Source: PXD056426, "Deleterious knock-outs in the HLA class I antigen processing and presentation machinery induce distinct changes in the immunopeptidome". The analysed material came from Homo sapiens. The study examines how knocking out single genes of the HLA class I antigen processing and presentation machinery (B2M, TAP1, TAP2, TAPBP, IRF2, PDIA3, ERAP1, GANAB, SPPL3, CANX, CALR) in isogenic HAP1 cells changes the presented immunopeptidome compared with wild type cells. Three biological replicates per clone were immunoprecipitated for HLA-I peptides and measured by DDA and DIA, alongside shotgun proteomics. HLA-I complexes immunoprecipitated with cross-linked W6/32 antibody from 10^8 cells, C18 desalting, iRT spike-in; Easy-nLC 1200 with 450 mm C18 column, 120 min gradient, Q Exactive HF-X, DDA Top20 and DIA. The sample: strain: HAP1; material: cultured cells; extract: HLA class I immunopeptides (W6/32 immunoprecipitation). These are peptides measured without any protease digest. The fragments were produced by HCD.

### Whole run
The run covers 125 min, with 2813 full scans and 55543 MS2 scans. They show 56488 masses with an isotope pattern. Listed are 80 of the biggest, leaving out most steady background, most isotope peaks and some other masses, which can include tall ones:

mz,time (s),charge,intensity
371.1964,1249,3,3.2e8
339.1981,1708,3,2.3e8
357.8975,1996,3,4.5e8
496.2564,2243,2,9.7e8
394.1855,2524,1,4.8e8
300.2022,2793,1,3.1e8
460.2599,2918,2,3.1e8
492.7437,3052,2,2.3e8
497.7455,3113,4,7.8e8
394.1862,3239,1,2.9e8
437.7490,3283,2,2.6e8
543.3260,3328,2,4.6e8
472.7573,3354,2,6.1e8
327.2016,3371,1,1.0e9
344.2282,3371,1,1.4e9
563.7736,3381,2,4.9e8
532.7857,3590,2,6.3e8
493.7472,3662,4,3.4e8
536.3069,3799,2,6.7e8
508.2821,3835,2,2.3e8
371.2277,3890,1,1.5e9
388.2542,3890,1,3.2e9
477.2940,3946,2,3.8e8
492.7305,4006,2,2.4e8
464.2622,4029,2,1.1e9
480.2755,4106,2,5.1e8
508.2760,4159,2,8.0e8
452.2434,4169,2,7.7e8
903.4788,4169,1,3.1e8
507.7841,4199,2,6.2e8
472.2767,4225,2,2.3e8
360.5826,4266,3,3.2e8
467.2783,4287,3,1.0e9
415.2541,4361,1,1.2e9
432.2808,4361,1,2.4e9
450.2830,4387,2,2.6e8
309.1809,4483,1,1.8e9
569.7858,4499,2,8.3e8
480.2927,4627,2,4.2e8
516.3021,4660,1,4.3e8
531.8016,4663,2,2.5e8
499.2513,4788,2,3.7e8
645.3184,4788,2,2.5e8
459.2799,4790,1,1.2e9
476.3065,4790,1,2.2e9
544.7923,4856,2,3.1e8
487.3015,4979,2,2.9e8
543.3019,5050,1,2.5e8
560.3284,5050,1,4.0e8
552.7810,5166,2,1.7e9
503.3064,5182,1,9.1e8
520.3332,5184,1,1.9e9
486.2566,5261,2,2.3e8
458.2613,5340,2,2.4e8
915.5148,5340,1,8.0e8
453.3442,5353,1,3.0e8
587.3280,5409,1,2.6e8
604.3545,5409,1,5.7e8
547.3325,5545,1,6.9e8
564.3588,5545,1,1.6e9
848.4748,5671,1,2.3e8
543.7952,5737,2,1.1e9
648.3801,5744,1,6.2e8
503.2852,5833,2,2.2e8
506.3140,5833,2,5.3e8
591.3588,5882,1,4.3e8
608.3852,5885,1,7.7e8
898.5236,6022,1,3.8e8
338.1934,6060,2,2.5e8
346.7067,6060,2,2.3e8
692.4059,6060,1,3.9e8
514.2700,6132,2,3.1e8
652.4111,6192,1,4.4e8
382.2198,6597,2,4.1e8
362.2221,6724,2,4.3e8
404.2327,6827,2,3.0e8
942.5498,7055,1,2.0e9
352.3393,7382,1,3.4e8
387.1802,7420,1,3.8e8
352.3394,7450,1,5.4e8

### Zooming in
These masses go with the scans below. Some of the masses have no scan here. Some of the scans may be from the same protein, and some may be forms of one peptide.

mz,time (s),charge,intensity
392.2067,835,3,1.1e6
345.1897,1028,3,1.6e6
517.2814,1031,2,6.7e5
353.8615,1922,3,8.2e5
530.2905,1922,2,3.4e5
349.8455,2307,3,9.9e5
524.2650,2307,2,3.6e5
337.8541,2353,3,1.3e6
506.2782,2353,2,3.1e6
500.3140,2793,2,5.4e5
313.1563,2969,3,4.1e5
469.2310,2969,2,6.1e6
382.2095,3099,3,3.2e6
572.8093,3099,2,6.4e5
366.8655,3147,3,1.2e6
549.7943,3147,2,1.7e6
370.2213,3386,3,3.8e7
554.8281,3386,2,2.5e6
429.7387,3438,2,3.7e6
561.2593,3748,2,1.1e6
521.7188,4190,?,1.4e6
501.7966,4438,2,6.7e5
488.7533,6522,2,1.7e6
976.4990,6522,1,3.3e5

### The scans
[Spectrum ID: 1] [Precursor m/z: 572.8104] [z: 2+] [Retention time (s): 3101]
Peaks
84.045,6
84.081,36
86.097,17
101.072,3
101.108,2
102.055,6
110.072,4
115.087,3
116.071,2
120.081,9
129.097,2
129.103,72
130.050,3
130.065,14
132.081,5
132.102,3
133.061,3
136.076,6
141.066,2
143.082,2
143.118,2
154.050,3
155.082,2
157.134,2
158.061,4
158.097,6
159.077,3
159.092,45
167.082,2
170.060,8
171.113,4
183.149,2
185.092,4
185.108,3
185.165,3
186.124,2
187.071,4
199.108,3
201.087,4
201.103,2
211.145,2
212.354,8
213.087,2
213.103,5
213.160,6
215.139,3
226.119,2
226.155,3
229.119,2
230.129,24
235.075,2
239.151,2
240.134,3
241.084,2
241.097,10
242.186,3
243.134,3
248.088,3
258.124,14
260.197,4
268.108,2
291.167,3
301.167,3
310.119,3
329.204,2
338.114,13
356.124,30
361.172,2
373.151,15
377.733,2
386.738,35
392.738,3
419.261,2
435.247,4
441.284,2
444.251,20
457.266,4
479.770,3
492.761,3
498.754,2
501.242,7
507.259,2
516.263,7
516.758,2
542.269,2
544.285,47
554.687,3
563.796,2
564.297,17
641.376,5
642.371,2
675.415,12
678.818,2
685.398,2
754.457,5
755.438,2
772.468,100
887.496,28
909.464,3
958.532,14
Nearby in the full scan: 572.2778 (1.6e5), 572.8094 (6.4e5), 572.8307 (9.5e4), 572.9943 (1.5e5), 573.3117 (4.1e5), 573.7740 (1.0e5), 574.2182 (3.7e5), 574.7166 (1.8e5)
Peaks accounted for: y1 +L at 132.102; y2 +K at 260.197; y6 at 675.415; y7 +P at 772.468; y7²⁺ at 386.738; y8 +D at 887.496; y8²⁺ at 444.251; y9 +A at 958.532; y9²⁺ at 479.770; b2 +WA at 258.124; b3 +D at 373.151; b9²⁺ at 507.259; y2-H2O at 242.186; y6-H2O²⁺ at 329.204; y7-H2O at 754.457; y7-NH3 at 755.438; y7-H2O²⁺ at 377.733; y8-H2O²⁺ at 435.247; b9-NH3²⁺ at 498.754; a2 at 230.129; prec-NH3²⁺ at 564.297; internal-TG-H2O at 141.066; internal-TG at 159.077; internal-PT-CO at 171.113; internal-DP-CO at 185.092; internal-AD at 187.071; internal-PT at 199.108; internal-DP at 213.087; internal-PTGTRK at 641.376; immonium K-NH3 at 84.081; immonium L/I at 86.097; immonium K at 101.108; immonium W at 159.092
Best hit: WADPTGTRKL
Confidence: confident, 99%
From: Intermembrane lipid transfer protein VPS13C (VPS13C, Q709C8)

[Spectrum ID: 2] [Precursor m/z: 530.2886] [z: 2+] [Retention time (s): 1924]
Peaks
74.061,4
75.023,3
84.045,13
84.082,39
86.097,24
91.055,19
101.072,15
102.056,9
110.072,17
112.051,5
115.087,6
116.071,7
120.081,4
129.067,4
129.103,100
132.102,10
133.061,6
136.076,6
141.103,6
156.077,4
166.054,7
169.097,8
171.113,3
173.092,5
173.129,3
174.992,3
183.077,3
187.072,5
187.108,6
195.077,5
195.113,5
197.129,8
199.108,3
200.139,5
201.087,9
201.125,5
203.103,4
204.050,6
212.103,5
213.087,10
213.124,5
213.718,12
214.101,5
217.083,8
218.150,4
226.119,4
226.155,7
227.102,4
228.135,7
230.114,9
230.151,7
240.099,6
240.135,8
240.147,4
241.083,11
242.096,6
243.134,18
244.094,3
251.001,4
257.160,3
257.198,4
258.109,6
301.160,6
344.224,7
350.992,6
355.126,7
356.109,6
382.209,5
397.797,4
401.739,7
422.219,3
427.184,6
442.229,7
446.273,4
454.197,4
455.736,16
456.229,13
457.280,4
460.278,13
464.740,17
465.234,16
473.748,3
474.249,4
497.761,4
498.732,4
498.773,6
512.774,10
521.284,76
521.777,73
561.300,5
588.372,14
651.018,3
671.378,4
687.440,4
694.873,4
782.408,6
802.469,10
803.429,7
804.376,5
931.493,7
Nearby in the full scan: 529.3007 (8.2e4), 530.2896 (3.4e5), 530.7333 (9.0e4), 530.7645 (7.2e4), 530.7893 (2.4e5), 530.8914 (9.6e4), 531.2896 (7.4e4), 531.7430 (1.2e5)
Peaks accounted for: y1 +L at 132.102; y4 +KAE at 460.278; y5 +K at 588.372; y6 +V at 687.440; y6²⁺ at 344.224; y7 +D at 802.469; y7²⁺ at 401.739; b2 +QE at 258.109; b8²⁺ at 464.740; y2-H2O at 243.134; b2-H2O at 240.099; b2-NH3 at 241.083; b3-H2O at 355.126; b3-NH3 at 356.109; b4-H2O at 454.197; b7-NH3 at 782.408; b8-H2O²⁺ at 455.736; b8-NH3²⁺ at 456.229; a1 at 101.072; a2 at 230.114; prec-H2O²⁺ at 521.284; prec-NH3²⁺ at 521.777; internal-KKAE at 457.280; immonium E-H2O at 84.045; immonium K-NH3 at 84.082; immonium L/I at 86.097; immonium E at 102.056
Best hit: QEDVKKAEL
Confidence: confident, 99%
From: HAUS augmin-like complex subunit 1 (HAUS1, Q96CS2)

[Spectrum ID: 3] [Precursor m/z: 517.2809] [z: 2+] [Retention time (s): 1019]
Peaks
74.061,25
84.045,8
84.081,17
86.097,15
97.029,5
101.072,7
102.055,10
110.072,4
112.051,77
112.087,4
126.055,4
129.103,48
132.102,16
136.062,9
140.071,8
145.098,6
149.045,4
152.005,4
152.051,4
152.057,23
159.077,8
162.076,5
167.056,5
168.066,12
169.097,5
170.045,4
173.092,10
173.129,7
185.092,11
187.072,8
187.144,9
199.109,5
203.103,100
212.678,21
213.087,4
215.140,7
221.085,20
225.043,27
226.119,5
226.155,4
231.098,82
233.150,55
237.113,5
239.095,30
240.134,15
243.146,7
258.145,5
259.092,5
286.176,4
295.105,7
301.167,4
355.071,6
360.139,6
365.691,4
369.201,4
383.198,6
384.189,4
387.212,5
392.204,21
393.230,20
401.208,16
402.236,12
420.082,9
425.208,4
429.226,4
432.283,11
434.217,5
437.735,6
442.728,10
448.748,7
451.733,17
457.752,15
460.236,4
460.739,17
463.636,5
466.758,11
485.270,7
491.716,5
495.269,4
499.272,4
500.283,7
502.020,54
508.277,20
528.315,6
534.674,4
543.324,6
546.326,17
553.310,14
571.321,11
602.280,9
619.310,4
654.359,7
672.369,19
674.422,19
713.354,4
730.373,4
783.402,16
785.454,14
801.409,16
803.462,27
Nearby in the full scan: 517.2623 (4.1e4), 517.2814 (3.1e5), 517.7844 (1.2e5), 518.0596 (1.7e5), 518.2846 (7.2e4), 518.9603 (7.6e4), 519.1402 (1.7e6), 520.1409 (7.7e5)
Peaks accounted for: y1 +L at 132.102; y2 +T at 233.150; y4 +KA at 432.283; y5 +N at 546.326; y6 +K at 674.422; y7 +E at 803.462; y7²⁺ at 402.236; y8²⁺ +E at 466.758; b2 +TE at 231.098; b3 +E at 360.139; b5 +KN at 602.280; b6 +K at 730.373; b6²⁺ at 365.691; b7 +A at 801.409; b7²⁺ at 401.208; b8²⁺ +T at 451.733; y2-H2O at 215.140; y3-H2O at 286.176; y5-H2O at 528.315; y7-H2O at 785.454; y7-H2O²⁺ at 393.230; y8-H2O²⁺ at 457.752; b2-H2O at 213.087; b6-NH3 at 713.354; b7-H2O at 783.402; b7-H2O²⁺ at 392.204; b8-H2O²⁺ at 442.728; a1 at 74.061; a2 at 203.103; prec-H2O²⁺ at 508.277; internal-AT-CO at 145.098; internal-AT at 173.092; internal-EK-H2O at 240.134; internal-KN at 243.146; internal-EK at 258.145; internal-EE at 259.092; internal-EKNK at 500.283; immonium E-H2O at 84.045; immonium K-NH3 at 84.081; immonium L/I at 86.097; immonium E at 102.055
Best hit: TEEKNKATL
Confidence: confident, 99%
From: Rho GTPase-activating protein 11A (ARHGAP11A, Q6P4F7)

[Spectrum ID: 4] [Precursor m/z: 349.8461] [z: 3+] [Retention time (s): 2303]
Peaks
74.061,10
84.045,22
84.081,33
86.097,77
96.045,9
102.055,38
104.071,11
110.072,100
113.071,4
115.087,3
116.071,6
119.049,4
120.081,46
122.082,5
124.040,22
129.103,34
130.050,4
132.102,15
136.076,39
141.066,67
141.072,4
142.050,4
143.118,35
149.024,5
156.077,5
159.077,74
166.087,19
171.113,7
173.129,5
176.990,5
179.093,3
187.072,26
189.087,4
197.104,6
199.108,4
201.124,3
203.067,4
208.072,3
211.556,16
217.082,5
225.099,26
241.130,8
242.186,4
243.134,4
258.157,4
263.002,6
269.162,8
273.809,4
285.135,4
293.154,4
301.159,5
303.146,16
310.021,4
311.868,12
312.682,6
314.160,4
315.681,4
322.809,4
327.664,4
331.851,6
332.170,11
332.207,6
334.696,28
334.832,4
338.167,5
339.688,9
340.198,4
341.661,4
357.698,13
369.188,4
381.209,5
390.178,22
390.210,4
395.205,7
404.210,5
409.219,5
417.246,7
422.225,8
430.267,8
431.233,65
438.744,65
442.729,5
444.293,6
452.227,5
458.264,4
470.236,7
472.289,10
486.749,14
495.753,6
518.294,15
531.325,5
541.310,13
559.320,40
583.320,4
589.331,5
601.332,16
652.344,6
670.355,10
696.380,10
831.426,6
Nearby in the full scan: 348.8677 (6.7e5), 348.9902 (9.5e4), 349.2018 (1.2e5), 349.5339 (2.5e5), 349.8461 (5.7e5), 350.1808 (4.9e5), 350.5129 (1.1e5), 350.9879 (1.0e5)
Peaks accounted for: y1 +F at 166.087; y2 +H at 303.146; y3 +S at 390.178; y7²⁺ at 431.233; y8²⁺ +E at 495.753; b2 +GE at 187.072; y2-H2O at 285.135; y7-H2O²⁺ at 422.225; y8-H2O²⁺ at 486.749; a2 at 159.077; internal-TRTI at 472.289; immonium T at 74.061; immonium E-H2O at 84.045; immonium L/I at 86.097; immonium E at 102.055; immonium H at 110.072; immonium F at 120.081
Best hit: GETRTISHF
Confidence: confident, 99%
From: Tyrosine-protein phosphatase non-receptor type 2 (PTPN2, P17706)

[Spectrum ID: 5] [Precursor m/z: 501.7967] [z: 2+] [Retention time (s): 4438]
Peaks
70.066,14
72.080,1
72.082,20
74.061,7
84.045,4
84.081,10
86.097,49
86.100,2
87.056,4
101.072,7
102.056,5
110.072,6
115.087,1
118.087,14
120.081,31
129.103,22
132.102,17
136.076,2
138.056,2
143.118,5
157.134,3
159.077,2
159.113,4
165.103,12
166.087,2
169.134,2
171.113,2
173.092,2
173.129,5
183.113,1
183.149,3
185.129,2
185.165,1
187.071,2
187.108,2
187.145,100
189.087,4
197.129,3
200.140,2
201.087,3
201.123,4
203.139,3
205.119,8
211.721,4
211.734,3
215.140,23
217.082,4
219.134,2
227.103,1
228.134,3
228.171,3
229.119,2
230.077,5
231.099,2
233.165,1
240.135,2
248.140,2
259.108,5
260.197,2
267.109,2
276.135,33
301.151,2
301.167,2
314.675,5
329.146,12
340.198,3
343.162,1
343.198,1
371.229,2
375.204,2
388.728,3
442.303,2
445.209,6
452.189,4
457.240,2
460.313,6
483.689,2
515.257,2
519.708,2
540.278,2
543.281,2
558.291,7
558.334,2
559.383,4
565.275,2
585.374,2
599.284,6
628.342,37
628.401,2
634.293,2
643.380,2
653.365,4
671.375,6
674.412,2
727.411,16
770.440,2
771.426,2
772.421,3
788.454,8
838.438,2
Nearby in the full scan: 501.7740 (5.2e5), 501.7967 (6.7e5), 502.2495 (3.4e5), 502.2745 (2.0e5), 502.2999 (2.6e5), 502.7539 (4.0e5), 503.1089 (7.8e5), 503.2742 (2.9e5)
Peaks accounted for: y1 +V at 118.087; y4 +KTL at 460.313; y5 +V at 559.383; y6 +D at 674.412; y7 +N at 788.454; b2 +TL at 215.140; b5 +NDV at 543.281; b6 +K at 671.375; b7 +T at 772.421; y4-H2O at 442.303; y7-H2O at 770.440; y7-NH3 at 771.426; b2-H2O at 197.129; b6-H2O at 653.365; a1 at 74.061; a2 at 187.145; a6 at 643.380; internal-NDV at 329.146; internal-LND at 343.162; internal-DVK at 343.198; internal-NDVK at 457.240; immonium V at 72.082; immonium K-NH3 at 84.081; immonium L/I at 86.097; immonium N at 87.056
Best hit: TLNDVKTLV
Confidence: confident, 99%
From: Calcium uniporter protein, mitochondrial (MCU, Q8NE86)

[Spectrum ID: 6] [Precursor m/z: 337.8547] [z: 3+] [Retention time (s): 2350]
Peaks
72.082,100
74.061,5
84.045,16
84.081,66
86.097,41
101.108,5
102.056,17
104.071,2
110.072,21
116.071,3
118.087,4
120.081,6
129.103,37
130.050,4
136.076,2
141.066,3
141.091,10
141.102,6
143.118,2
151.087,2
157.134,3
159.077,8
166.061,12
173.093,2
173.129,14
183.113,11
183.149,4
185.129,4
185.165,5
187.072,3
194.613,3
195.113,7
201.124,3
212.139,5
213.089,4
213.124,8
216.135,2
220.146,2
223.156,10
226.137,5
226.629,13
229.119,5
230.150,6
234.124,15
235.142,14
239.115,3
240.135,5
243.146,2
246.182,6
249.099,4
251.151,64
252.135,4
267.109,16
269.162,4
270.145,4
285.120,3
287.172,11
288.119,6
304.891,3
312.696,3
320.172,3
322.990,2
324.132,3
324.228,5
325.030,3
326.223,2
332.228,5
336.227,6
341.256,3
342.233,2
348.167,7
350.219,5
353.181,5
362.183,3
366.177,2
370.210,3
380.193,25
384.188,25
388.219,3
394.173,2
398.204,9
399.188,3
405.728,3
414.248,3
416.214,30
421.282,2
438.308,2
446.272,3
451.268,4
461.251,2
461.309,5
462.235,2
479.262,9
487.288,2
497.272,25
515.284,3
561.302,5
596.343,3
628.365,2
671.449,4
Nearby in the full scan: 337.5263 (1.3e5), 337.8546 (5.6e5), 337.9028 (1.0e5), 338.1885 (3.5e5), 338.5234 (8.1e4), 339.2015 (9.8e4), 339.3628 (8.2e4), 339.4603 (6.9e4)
Peaks accounted for: y1 +V at 118.087; y3 +HE at 384.188; y4 +L at 497.272; y5 +V at 596.343; b2 +KT at 230.150; b3 +G at 287.172; b4 +E at 416.214; b5 +V at 515.284; b6 +L at 628.365; y2-H2O at 229.119; y3-H2O at 366.177; y4-H2O at 479.262; y4-H2O²⁺ at 240.135; b2-H2O at 212.139; b2-NH3 at 213.124; b3-H2O at 269.162; b3-NH3 at 270.145; b4-H2O at 398.204; b4-NH3 at 399.188; a1 at 101.108; a4 at 388.219; a5 at 487.288; internal-TGE at 288.119; internal-VLH at 350.219; internal-LHE-H2O at 362.183; internal-LHE at 380.193; immonium V at 72.082; immonium T at 74.061; immonium E-H2O at 84.045; immonium K-NH3 at 84.081; immonium L/I at 86.097; immonium E at 102.056; immonium H at 110.072
Best hit: KTGEVLHEV
Confidence: confident, 99%
From: Zinc finger MYM-type protein 3 (ZMYM3, Q14202)

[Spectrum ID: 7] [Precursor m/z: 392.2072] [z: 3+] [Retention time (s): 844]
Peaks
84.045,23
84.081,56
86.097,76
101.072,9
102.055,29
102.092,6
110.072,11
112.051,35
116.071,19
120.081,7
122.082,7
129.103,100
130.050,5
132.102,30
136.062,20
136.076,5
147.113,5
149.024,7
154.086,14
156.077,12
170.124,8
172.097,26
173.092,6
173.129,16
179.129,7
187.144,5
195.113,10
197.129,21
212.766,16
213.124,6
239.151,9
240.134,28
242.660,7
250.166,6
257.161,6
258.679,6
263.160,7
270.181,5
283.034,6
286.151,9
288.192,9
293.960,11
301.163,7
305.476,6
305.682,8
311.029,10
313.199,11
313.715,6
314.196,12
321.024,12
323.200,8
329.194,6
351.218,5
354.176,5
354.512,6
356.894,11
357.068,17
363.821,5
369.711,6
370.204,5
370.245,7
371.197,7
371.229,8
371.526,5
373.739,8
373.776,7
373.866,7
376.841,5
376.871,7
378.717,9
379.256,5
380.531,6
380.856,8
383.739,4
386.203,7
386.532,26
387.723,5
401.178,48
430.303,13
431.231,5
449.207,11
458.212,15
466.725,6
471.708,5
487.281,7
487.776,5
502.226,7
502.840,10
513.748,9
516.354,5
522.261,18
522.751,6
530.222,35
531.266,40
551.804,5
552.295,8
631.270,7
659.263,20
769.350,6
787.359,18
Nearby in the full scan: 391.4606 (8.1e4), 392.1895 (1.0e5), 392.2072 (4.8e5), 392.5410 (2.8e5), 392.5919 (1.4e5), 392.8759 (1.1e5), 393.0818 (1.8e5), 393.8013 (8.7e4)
Peaks accounted for: y1 +L at 132.102; y4 +KQK at 516.354; y4²⁺ at 258.679; y5²⁺ +E at 323.200; y6²⁺ +E at 387.723; b2 +RE at 286.151; b3 +D at 401.178; b4 +E at 530.222; b5 +E at 659.263; b6 +K at 787.359; b7²⁺ +Q at 458.212; b8²⁺ +K at 522.261; y3-H2O at 370.245; y3-NH3 at 371.229; y4-NH3²⁺ at 250.166; y5-H2O²⁺ at 314.196; y6-H2O²⁺ at 378.717; b6-H2O at 769.350; b7-H2O²⁺ at 449.207; b8-NH3²⁺ at 513.748; a4 at 502.226; a5 at 631.270; prec-H2O³⁺ at 386.203; prec-NH3³⁺ at 386.532; immonium E-H2O at 84.045; immonium K-NH3 at 84.081; immonium L/I at 86.097; immonium Q at 101.072; immonium E at 102.055
Best hit: REDEEKQKL
Confidence: confident, 99%
From: DNA repair protein complementing XP-C cells (XPC, Q01831)

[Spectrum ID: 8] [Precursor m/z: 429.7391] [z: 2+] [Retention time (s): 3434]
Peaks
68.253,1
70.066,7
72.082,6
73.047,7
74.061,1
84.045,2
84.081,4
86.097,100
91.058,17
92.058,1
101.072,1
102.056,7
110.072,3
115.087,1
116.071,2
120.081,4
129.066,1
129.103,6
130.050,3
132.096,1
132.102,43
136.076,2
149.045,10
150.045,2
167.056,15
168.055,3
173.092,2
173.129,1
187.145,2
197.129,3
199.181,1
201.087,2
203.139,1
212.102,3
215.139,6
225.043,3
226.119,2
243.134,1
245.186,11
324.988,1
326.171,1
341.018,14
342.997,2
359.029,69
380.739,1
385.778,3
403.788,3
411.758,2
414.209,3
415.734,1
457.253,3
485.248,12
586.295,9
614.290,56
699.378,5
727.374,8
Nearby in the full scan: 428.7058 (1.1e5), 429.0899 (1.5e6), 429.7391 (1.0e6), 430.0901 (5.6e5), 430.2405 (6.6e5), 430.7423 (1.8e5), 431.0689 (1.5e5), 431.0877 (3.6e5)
Peaks accounted for: y1 +L at 132.102; y2 +L at 245.186; b4 at 414.209; b5 +A at 485.248; b6 +E at 614.290; b7 +L at 727.374; a5 at 457.253; a6 at 586.295; a7 at 699.378; internal-AG-CO at 101.072; internal-AG at 129.066; internal-EA-CO at 173.092; internal-EA at 201.087; internal-EL-CO at 215.139; internal-EL at 243.134; immonium E-H2O at 84.045; immonium L/I at 86.097; immonium E at 102.056
Best hit: REAGAELL
Confidence: probable, 90%
From: Kinesin-like protein KIF7 (KIF7, Q2M1P5) (or a close relative)

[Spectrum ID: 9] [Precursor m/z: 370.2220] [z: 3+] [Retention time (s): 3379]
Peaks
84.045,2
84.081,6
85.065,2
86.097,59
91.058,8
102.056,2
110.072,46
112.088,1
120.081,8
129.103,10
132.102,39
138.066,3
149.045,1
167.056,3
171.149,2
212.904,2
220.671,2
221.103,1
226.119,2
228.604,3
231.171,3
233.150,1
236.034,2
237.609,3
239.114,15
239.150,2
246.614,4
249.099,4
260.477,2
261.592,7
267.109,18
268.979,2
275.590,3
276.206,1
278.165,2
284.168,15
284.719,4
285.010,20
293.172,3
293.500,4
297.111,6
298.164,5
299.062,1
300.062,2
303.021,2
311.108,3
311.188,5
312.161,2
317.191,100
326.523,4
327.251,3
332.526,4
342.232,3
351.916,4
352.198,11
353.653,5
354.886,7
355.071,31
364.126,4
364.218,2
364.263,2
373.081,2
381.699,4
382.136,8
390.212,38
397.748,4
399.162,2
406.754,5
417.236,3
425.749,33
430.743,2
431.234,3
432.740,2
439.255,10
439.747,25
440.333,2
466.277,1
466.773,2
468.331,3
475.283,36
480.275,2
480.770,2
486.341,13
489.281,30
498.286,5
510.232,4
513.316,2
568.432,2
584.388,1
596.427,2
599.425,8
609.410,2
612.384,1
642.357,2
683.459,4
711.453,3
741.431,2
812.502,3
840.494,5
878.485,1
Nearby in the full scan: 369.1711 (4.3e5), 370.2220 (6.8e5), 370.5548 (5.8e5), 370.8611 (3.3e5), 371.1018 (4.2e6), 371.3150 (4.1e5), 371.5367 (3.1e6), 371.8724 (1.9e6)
Peaks accounted for: y1 +L at 132.102; y2 +V at 231.171; y4 +RV at 486.341; y5 +I at 599.425; y6²⁺ +K at 364.263; b2 +HE at 267.109; b3 +D at 382.136; b4 +K at 510.232; b5²⁺ +I at 312.161; b6²⁺ +R at 390.212; b7 +V at 878.485; b7²⁺ at 439.747; b8²⁺ +V at 489.281; y4-H2O at 468.331; b2-H2O at 249.099; b3-H2O at 364.126; b4-H2O²⁺ at 246.614; b6-NH3²⁺ at 381.699; b7-H2O²⁺ at 430.743; b7-NH3²⁺ at 431.234; b8-H2O²⁺ at 480.275; b8-NH3²⁺ at 480.770; a2 at 239.114; prec-H2O³⁺ at 364.218; internal-DKIR at 513.316; immonium E-H2O at 84.045; immonium K-NH3 at 84.081; immonium L/I at 86.097; immonium E at 102.056; immonium H at 110.072; immonium R-NH3 at 112.088
Best hit: HEDKIRVVL
Confidence: confident, 99%
From: EH domain-containing protein 1 (EHD1, Q9H4M9) (or a close relative)

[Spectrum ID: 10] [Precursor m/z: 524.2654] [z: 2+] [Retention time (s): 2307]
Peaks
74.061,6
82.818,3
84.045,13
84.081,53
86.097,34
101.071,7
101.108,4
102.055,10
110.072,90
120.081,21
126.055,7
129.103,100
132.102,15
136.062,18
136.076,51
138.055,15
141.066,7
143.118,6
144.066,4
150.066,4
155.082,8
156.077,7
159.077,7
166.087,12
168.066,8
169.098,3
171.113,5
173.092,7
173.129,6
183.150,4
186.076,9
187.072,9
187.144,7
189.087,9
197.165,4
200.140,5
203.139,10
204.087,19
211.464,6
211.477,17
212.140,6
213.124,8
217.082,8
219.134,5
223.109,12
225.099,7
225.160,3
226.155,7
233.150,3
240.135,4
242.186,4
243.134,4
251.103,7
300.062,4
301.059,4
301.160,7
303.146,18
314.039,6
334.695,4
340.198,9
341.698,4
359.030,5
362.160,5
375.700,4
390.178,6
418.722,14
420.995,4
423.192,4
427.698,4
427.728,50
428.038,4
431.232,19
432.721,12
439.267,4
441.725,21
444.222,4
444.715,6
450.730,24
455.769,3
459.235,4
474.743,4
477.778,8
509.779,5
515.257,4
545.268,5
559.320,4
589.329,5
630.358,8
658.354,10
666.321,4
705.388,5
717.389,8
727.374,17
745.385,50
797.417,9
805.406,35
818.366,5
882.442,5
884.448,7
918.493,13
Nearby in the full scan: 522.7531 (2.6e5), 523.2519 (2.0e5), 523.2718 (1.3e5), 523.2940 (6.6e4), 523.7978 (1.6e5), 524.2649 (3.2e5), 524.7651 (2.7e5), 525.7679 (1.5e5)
Same neutral mass as scan 4, at another charge and at about the same time. Shared peaks include that scan's b2, y1, y2, y3 and y7²⁺.
Peaks accounted for: y1 +F at 166.087; y2 +H at 303.146; y3 +S at 390.178; y7²⁺ at 431.232; b2 +GE at 187.072; b4 +TR at 444.222; b5 +T at 545.268; b6 +I at 658.354; b7 +S at 745.385; b8 +H at 882.442; b8²⁺ at 441.725; b7-H2O at 727.374; b8-H2O²⁺ at 432.721; a2 at 159.077; a6 at 630.358; a7 at 717.389; prec-H2O²⁺ at 515.257; immonium T at 74.061; immonium E-H2O at 84.045; immonium L/I at 86.097; immonium E at 102.055; immonium H at 110.072; immonium F at 120.081
Best hit: GETRTISHF
Confidence: confident, 99%
From: Tyrosine-protein phosphatase non-receptor type 2 (PTPN2, P17706)

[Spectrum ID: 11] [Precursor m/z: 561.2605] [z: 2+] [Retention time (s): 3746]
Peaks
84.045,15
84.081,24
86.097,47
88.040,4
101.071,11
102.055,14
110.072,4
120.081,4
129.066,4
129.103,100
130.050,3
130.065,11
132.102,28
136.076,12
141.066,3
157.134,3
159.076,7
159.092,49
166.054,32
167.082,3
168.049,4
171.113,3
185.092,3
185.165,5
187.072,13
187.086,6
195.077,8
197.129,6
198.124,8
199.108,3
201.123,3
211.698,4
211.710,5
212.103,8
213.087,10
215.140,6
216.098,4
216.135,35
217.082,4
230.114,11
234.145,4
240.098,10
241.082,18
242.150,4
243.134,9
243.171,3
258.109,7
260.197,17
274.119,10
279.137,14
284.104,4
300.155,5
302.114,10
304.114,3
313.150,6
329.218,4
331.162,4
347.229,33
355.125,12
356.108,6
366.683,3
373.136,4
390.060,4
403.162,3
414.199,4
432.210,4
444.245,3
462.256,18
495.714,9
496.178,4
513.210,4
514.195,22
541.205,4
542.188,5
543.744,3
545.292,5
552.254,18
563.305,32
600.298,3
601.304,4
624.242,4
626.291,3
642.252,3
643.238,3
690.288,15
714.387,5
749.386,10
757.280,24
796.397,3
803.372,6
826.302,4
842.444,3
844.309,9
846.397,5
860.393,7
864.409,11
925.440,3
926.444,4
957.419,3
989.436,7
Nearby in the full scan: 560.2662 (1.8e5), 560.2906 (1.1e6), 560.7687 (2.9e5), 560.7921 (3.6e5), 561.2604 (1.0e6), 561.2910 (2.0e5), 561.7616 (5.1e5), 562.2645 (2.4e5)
Peaks accounted for: y1 +L at 132.102; y2 +K at 260.197; y3 +S at 347.229; y4 +D at 462.256; y5 +T at 563.305; y6 +W at 749.386; y7 +D at 864.409; b2 +QE at 258.109; b3 +D at 373.136; b8²⁺ at 495.714; y2-NH3 at 243.171; y3-H2O at 329.218; y4-H2O at 444.245; y5-H2O at 545.292; y6-NH3²⁺ at 366.683; y7-H2O at 846.397; b2-H2O at 240.098; b2-NH3 at 241.082; b3-H2O at 355.125; b3-NH3 at 356.108; b4-H2O at 541.205; b4-NH3 at 542.188; b5-H2O at 642.252; b5-NH3 at 643.238; b6-H2O at 757.280; b7-H2O at 844.309; a1 at 101.071; a2 at 230.114; prec-H2O²⁺ at 552.254; internal-SK-H2O at 198.124; internal-SK at 216.135; internal-TD at 217.082; internal-DW-CO at 274.119; internal-DW at 302.114; internal-TDS at 304.114; internal-DSK-H2O at 313.150; internal-DSK at 331.162; internal-DWT at 403.162; internal-TDSK at 432.210; immonium E-H2O at 84.045; immonium K-NH3 at 84.081; immonium L/I at 86.097; immonium D at 88.040; immonium E at 102.055; immonium W at 159.092
Best hit: QEDWTDSKL
Confidence: confident, 99%
From: Intermembrane lipid transfer protein VPS13C (VPS13C, Q709C8)

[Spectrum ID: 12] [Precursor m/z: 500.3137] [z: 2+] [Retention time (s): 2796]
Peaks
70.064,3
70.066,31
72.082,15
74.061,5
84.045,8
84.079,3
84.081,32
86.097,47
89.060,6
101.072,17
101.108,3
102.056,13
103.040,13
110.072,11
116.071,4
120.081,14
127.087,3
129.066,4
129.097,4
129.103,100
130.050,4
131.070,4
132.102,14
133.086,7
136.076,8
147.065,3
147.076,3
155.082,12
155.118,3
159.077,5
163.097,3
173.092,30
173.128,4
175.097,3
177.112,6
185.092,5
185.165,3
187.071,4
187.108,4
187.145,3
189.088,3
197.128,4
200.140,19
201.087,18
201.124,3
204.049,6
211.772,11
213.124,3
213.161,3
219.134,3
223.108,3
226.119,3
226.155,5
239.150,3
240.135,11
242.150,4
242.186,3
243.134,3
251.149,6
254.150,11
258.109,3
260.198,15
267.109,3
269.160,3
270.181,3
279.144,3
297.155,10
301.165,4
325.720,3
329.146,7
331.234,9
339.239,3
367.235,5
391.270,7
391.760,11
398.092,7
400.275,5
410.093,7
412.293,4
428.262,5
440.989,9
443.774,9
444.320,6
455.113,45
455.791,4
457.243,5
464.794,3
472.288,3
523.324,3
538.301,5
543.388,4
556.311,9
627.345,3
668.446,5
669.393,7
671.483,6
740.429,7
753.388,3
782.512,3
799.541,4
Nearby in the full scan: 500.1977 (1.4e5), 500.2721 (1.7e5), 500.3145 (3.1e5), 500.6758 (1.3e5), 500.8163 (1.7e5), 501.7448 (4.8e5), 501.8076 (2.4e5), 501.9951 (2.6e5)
Peaks accounted for: y1 +L at 132.102; y2 +K at 260.198; y3 +A at 331.234; y4 +I at 444.320; y5 +V at 543.388; y6 +K at 671.483; y7 +Q at 799.541; y7²⁺ at 400.275; y8²⁺ +E at 464.794; b2 +AE at 201.087; b3 +Q at 329.146; b4 +K at 457.243; b5 +V at 556.311; b6 +I at 669.393; b7 +A at 740.429; y2-H2O at 242.186; y7-NH3 at 782.512; y7-NH3²⁺ at 391.760; y8-H2O²⁺ at 455.791; b5-H2O at 538.301; a2 at 173.092; internal-KVIA at 412.293; immonium V at 72.082; immonium E-H2O at 84.045; immonium K-NH3 at 84.081; immonium L/I at 86.097; immonium Q at 101.072; immonium K at 101.108; immonium E at 102.056
Best hit: AEQKVIAKL
Confidence: confident, 99%
From: WD repeat-containing protein 17 (WDR17, Q8IZU2)

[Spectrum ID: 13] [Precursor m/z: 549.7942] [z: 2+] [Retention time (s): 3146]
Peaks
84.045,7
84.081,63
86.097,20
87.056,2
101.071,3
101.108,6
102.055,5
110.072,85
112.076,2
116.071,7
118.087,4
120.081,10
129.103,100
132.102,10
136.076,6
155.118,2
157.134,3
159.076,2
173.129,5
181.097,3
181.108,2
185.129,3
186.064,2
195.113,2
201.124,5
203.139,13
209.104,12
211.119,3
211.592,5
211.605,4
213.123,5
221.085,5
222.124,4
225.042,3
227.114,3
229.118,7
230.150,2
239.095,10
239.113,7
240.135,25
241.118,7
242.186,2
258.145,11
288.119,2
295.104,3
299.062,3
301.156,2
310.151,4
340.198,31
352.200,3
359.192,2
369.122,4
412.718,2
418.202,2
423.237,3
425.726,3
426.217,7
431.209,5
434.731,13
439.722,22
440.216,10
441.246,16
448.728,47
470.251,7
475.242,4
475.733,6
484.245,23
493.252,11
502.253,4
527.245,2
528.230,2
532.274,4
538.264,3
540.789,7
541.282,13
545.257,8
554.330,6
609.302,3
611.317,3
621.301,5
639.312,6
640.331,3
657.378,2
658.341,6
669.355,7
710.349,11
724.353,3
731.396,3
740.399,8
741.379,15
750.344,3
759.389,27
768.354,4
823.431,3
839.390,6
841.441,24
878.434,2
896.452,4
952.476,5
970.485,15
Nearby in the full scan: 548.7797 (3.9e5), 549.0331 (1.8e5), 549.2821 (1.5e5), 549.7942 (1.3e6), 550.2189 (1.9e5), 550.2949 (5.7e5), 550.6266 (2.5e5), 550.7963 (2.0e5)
Peaks accounted for: y1 +L at 132.102; y2 +A at 203.139; y3 +H at 340.198; y4 +T at 441.246; y5 +I at 554.330; y6 +D at 669.355; y7 +A at 740.399; y8 +T at 841.441; y9 +E at 970.485; b2 +KE at 258.145; b3 +T at 359.192; b5 +AD at 545.257; b6 +I at 658.341; b7 +T at 759.389; b8 +H at 896.452; b8²⁺ at 448.728; b9²⁺ +A at 484.245; y2-H2O at 185.129; y4-H2O at 423.237; y8-H2O at 823.431; y9-H2O at 952.476; b2-H2O at 240.135; b2-NH3 at 241.118; b5-H2O at 527.245; b5-NH3 at 528.230; b6-H2O at 640.331; b7-H2O at 741.379; b8-H2O at 878.434; b8-H2O²⁺ at 439.722; b8-NH3²⁺ at 440.216; b9-H2O²⁺ at 475.242; b9-NH3²⁺ at 475.733; a1 at 101.108; a2 at 230.150; a7 at 731.396; prec-H2O²⁺ at 540.789; prec-NH3²⁺ at 541.282; internal-HA-CO at 181.108; internal-DI-CO at 201.124; internal-HA at 209.104; internal-TH-CO at 211.119; internal-DI at 229.118; internal-TH at 239.113; internal-TAD at 288.119; internal-THA at 310.151; internal-ITH at 352.200; immonium E-H2O at 84.045; immonium K-NH3 at 84.081; immonium L/I at 86.097; immonium E at 102.055; immonium H at 110.072
Best hit: KETADITHAL
Confidence: confident, 99%
From: Rab3 GTPase-activating protein catalytic subunit (RAB3GAP1, Q15042)

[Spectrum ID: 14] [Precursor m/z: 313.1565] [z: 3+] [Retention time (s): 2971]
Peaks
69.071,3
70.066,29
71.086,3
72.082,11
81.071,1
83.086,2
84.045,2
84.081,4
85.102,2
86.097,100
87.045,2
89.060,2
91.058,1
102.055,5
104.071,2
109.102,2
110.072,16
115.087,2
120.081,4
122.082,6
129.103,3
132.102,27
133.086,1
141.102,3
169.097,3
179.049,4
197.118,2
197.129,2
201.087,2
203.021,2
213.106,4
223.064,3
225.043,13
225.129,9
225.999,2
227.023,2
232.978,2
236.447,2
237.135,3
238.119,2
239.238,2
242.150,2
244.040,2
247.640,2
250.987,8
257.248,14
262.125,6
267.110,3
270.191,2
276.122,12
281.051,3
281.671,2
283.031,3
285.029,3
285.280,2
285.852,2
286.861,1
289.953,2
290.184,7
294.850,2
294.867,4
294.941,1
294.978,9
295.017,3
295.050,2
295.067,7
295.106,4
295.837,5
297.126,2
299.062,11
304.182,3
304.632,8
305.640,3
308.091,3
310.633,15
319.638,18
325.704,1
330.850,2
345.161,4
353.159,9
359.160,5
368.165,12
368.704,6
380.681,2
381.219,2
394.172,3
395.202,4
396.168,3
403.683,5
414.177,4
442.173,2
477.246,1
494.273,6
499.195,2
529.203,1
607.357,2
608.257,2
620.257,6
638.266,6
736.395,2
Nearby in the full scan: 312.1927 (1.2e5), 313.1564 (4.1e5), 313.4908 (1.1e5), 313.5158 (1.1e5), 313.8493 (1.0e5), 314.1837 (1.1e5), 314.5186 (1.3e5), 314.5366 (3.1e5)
Peaks accounted for: y1 +L at 132.102; b2 +HE at 267.110; b3 +F at 414.177; b4²⁺ +H at 276.122; b5 +S at 638.266; b5²⁺ at 319.638; b6²⁺ +P at 368.165; b7²⁺ +A at 403.683; b3-H2O at 396.168; b5-H2O at 620.257; b5-H2O²⁺ at 310.633; b6-H2O²⁺ at 359.160; internal-PA-CO at 141.102; internal-PA at 169.097; immonium P at 70.066; immonium E-H2O at 84.045; immonium L/I at 86.097; immonium E at 102.055; immonium H at 110.072; immonium F at 120.081
Best hit: HEFHSPAL
Confidence: confident, 99%
From: EH domain-containing protein 1 (EHD1, Q9H4M9) (or a close relative)

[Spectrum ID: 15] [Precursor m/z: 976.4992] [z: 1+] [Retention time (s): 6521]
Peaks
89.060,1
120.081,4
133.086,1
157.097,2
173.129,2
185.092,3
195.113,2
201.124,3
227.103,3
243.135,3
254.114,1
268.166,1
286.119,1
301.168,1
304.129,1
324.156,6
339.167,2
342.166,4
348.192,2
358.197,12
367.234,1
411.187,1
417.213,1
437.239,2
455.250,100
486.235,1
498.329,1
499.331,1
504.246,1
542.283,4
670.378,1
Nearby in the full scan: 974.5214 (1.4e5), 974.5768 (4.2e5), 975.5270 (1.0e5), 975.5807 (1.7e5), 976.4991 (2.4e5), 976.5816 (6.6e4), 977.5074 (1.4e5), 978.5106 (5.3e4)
Peaks accounted for: y3 +PEI at 358.197; y4 +P at 455.250; y5 +S at 542.283; b2 +SL at 201.124; b3 +F at 348.192; y2-H2O at 243.135; y4-H2O at 437.239; b4-H2O at 417.213; b5-H2O at 504.246; a2 at 173.129; internal-SP-CO at 157.097; internal-SP at 185.092; internal-PP at 195.113; internal-PE at 227.103; internal-PPE at 324.156; internal-SPPE at 411.187; immonium F at 120.081
Best hit: SLFSSPPEI
Confidence: confident, 99%
From: Syntaxin-binding protein 4 (STXBP4, Q6ZWJ1)

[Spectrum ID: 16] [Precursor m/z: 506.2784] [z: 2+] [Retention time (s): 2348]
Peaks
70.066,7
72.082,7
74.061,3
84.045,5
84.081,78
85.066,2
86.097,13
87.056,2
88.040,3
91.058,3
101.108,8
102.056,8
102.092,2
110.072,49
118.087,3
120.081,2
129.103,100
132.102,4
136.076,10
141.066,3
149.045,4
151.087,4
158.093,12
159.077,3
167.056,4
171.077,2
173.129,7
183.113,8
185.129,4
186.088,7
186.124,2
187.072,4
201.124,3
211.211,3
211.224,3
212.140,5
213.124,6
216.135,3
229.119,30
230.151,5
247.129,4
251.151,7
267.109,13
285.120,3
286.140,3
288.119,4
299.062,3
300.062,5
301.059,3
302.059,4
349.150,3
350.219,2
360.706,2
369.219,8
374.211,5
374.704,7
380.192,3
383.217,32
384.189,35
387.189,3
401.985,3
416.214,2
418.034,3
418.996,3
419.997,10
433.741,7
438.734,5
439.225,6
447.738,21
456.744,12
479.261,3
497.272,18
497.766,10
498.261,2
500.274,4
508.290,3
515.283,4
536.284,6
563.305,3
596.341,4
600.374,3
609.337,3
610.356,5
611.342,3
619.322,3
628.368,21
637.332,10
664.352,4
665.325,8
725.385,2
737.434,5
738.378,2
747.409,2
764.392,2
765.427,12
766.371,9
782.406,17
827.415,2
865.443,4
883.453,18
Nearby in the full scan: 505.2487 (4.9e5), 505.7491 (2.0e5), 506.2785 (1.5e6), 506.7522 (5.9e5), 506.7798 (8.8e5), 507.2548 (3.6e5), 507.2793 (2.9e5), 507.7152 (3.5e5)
The same neutral mass as scan 6, at another charge and at about the same time. Shared peaks include scan 6's b2, b4, b5, b6, y1, y3, y4 and y5.
Peaks accounted for: y1 +V at 118.087; y2 +E at 247.129; y3 +H at 384.189; y4 +L at 497.272; y5 +V at 596.341; y6 +E at 725.385; y7 +G at 782.406; y8 +T at 883.453; b2 +KT at 230.151; b4 +GE at 416.214; b5 +V at 515.283; b6 +L at 628.368; b7 +H at 765.427; b7²⁺ at 383.217; b8²⁺ +E at 447.738; y2-H2O at 229.119; y4-H2O at 479.261; y7-H2O at 764.392; y8-H2O at 865.443; b2-H2O at 212.140; b2-NH3 at 213.124; b5-NH3 at 498.261; b6-H2O at 610.356; b6-NH3 at 611.342; b7-H2O at 747.409; b7-H2O²⁺ at 374.211; b7-NH3²⁺ at 374.704; b8-H2O²⁺ at 438.734; b8-NH3²⁺ at 439.225; a1 at 101.108; a6 at 600.374; a7 at 737.434; prec-NH3²⁺ at 497.766; internal-TG-H2O at 141.066; internal-TG at 159.077; internal-GE at 187.072; internal-LH at 251.151; internal-HE at 267.109; internal-GEV at 286.140; internal-TGE at 288.119; internal-VLH at 350.219; internal-LHE at 380.192; internal-TGEV at 387.189; immonium V at 72.082; immonium T at 74.061; immonium E-H2O at 84.045; immonium K-NH3 at 84.081; immonium L/I at 86.097; immonium E at 102.056; immonium H at 110.072
Best hit: KTGEVLHEV
Confidence: confident, 99%
From: Zinc finger MYM-type protein 3 (ZMYM3, Q14202)

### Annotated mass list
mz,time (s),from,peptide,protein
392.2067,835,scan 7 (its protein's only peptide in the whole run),REDEEKQKL,XPC (rests on one peptide)
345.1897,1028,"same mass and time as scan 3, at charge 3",TEEKNKATL,ARHGAP11A
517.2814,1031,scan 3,TEEKNKATL,ARHGAP11A
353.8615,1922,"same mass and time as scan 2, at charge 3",QEDVKKAEL,HAUS1
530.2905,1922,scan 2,QEDVKKAEL,HAUS1
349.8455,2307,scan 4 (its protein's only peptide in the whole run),GETRTISHF,PTPN2 (rests on one peptide)
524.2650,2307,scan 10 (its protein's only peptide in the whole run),GETRTISHF,PTPN2 (rests on one peptide)
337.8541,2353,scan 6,KTGEVLHEV,ZMYM3
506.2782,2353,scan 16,KTGEVLHEV,ZMYM3
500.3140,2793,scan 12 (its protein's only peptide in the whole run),AEQKVIAKL,WDR17 (rests on one peptide)
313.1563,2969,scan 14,HEFHSPAL,EHD1 (or a close relative)
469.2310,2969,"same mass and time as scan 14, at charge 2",HEFHSPAL,EHD1 (or a close relative)
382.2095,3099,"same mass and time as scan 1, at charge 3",WADPTGTRKL,VPS13C
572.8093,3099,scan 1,WADPTGTRKL,VPS13C
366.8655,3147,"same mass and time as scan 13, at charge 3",KETADITHAL,RAB3GAP1
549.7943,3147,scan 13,KETADITHAL,RAB3GAP1
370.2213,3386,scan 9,HEDKIRVVL,EHD1 (or a close relative)
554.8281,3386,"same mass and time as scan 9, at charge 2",HEDKIRVVL,EHD1 (or a close relative)
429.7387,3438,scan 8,REAGAELL,KIF7 (or a close relative)
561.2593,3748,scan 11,QEDWTDSKL,VPS13C
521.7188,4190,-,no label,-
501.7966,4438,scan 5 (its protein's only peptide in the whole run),TLNDVKTLV,MCU (rests on one peptide)
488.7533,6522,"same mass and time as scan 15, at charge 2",SLFSSPPEI,STXBP4
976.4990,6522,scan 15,SLFSSPPEI,STXBP4

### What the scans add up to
- Scans 1 and 11: 2 peptides of Intermembrane lipid transfer protein VPS13C (VPS13C, Q709C8). These scans cover residues 1920-1928 and 3011-3020 of its 3753 residues.
- Scans 9 and 14: 2 peptides of EH domain-containing protein 1 (EHD1, Q9H4M9). These scans cover residues 43-50 and 210-218 of its 534 residues. Each could also come from a close relative.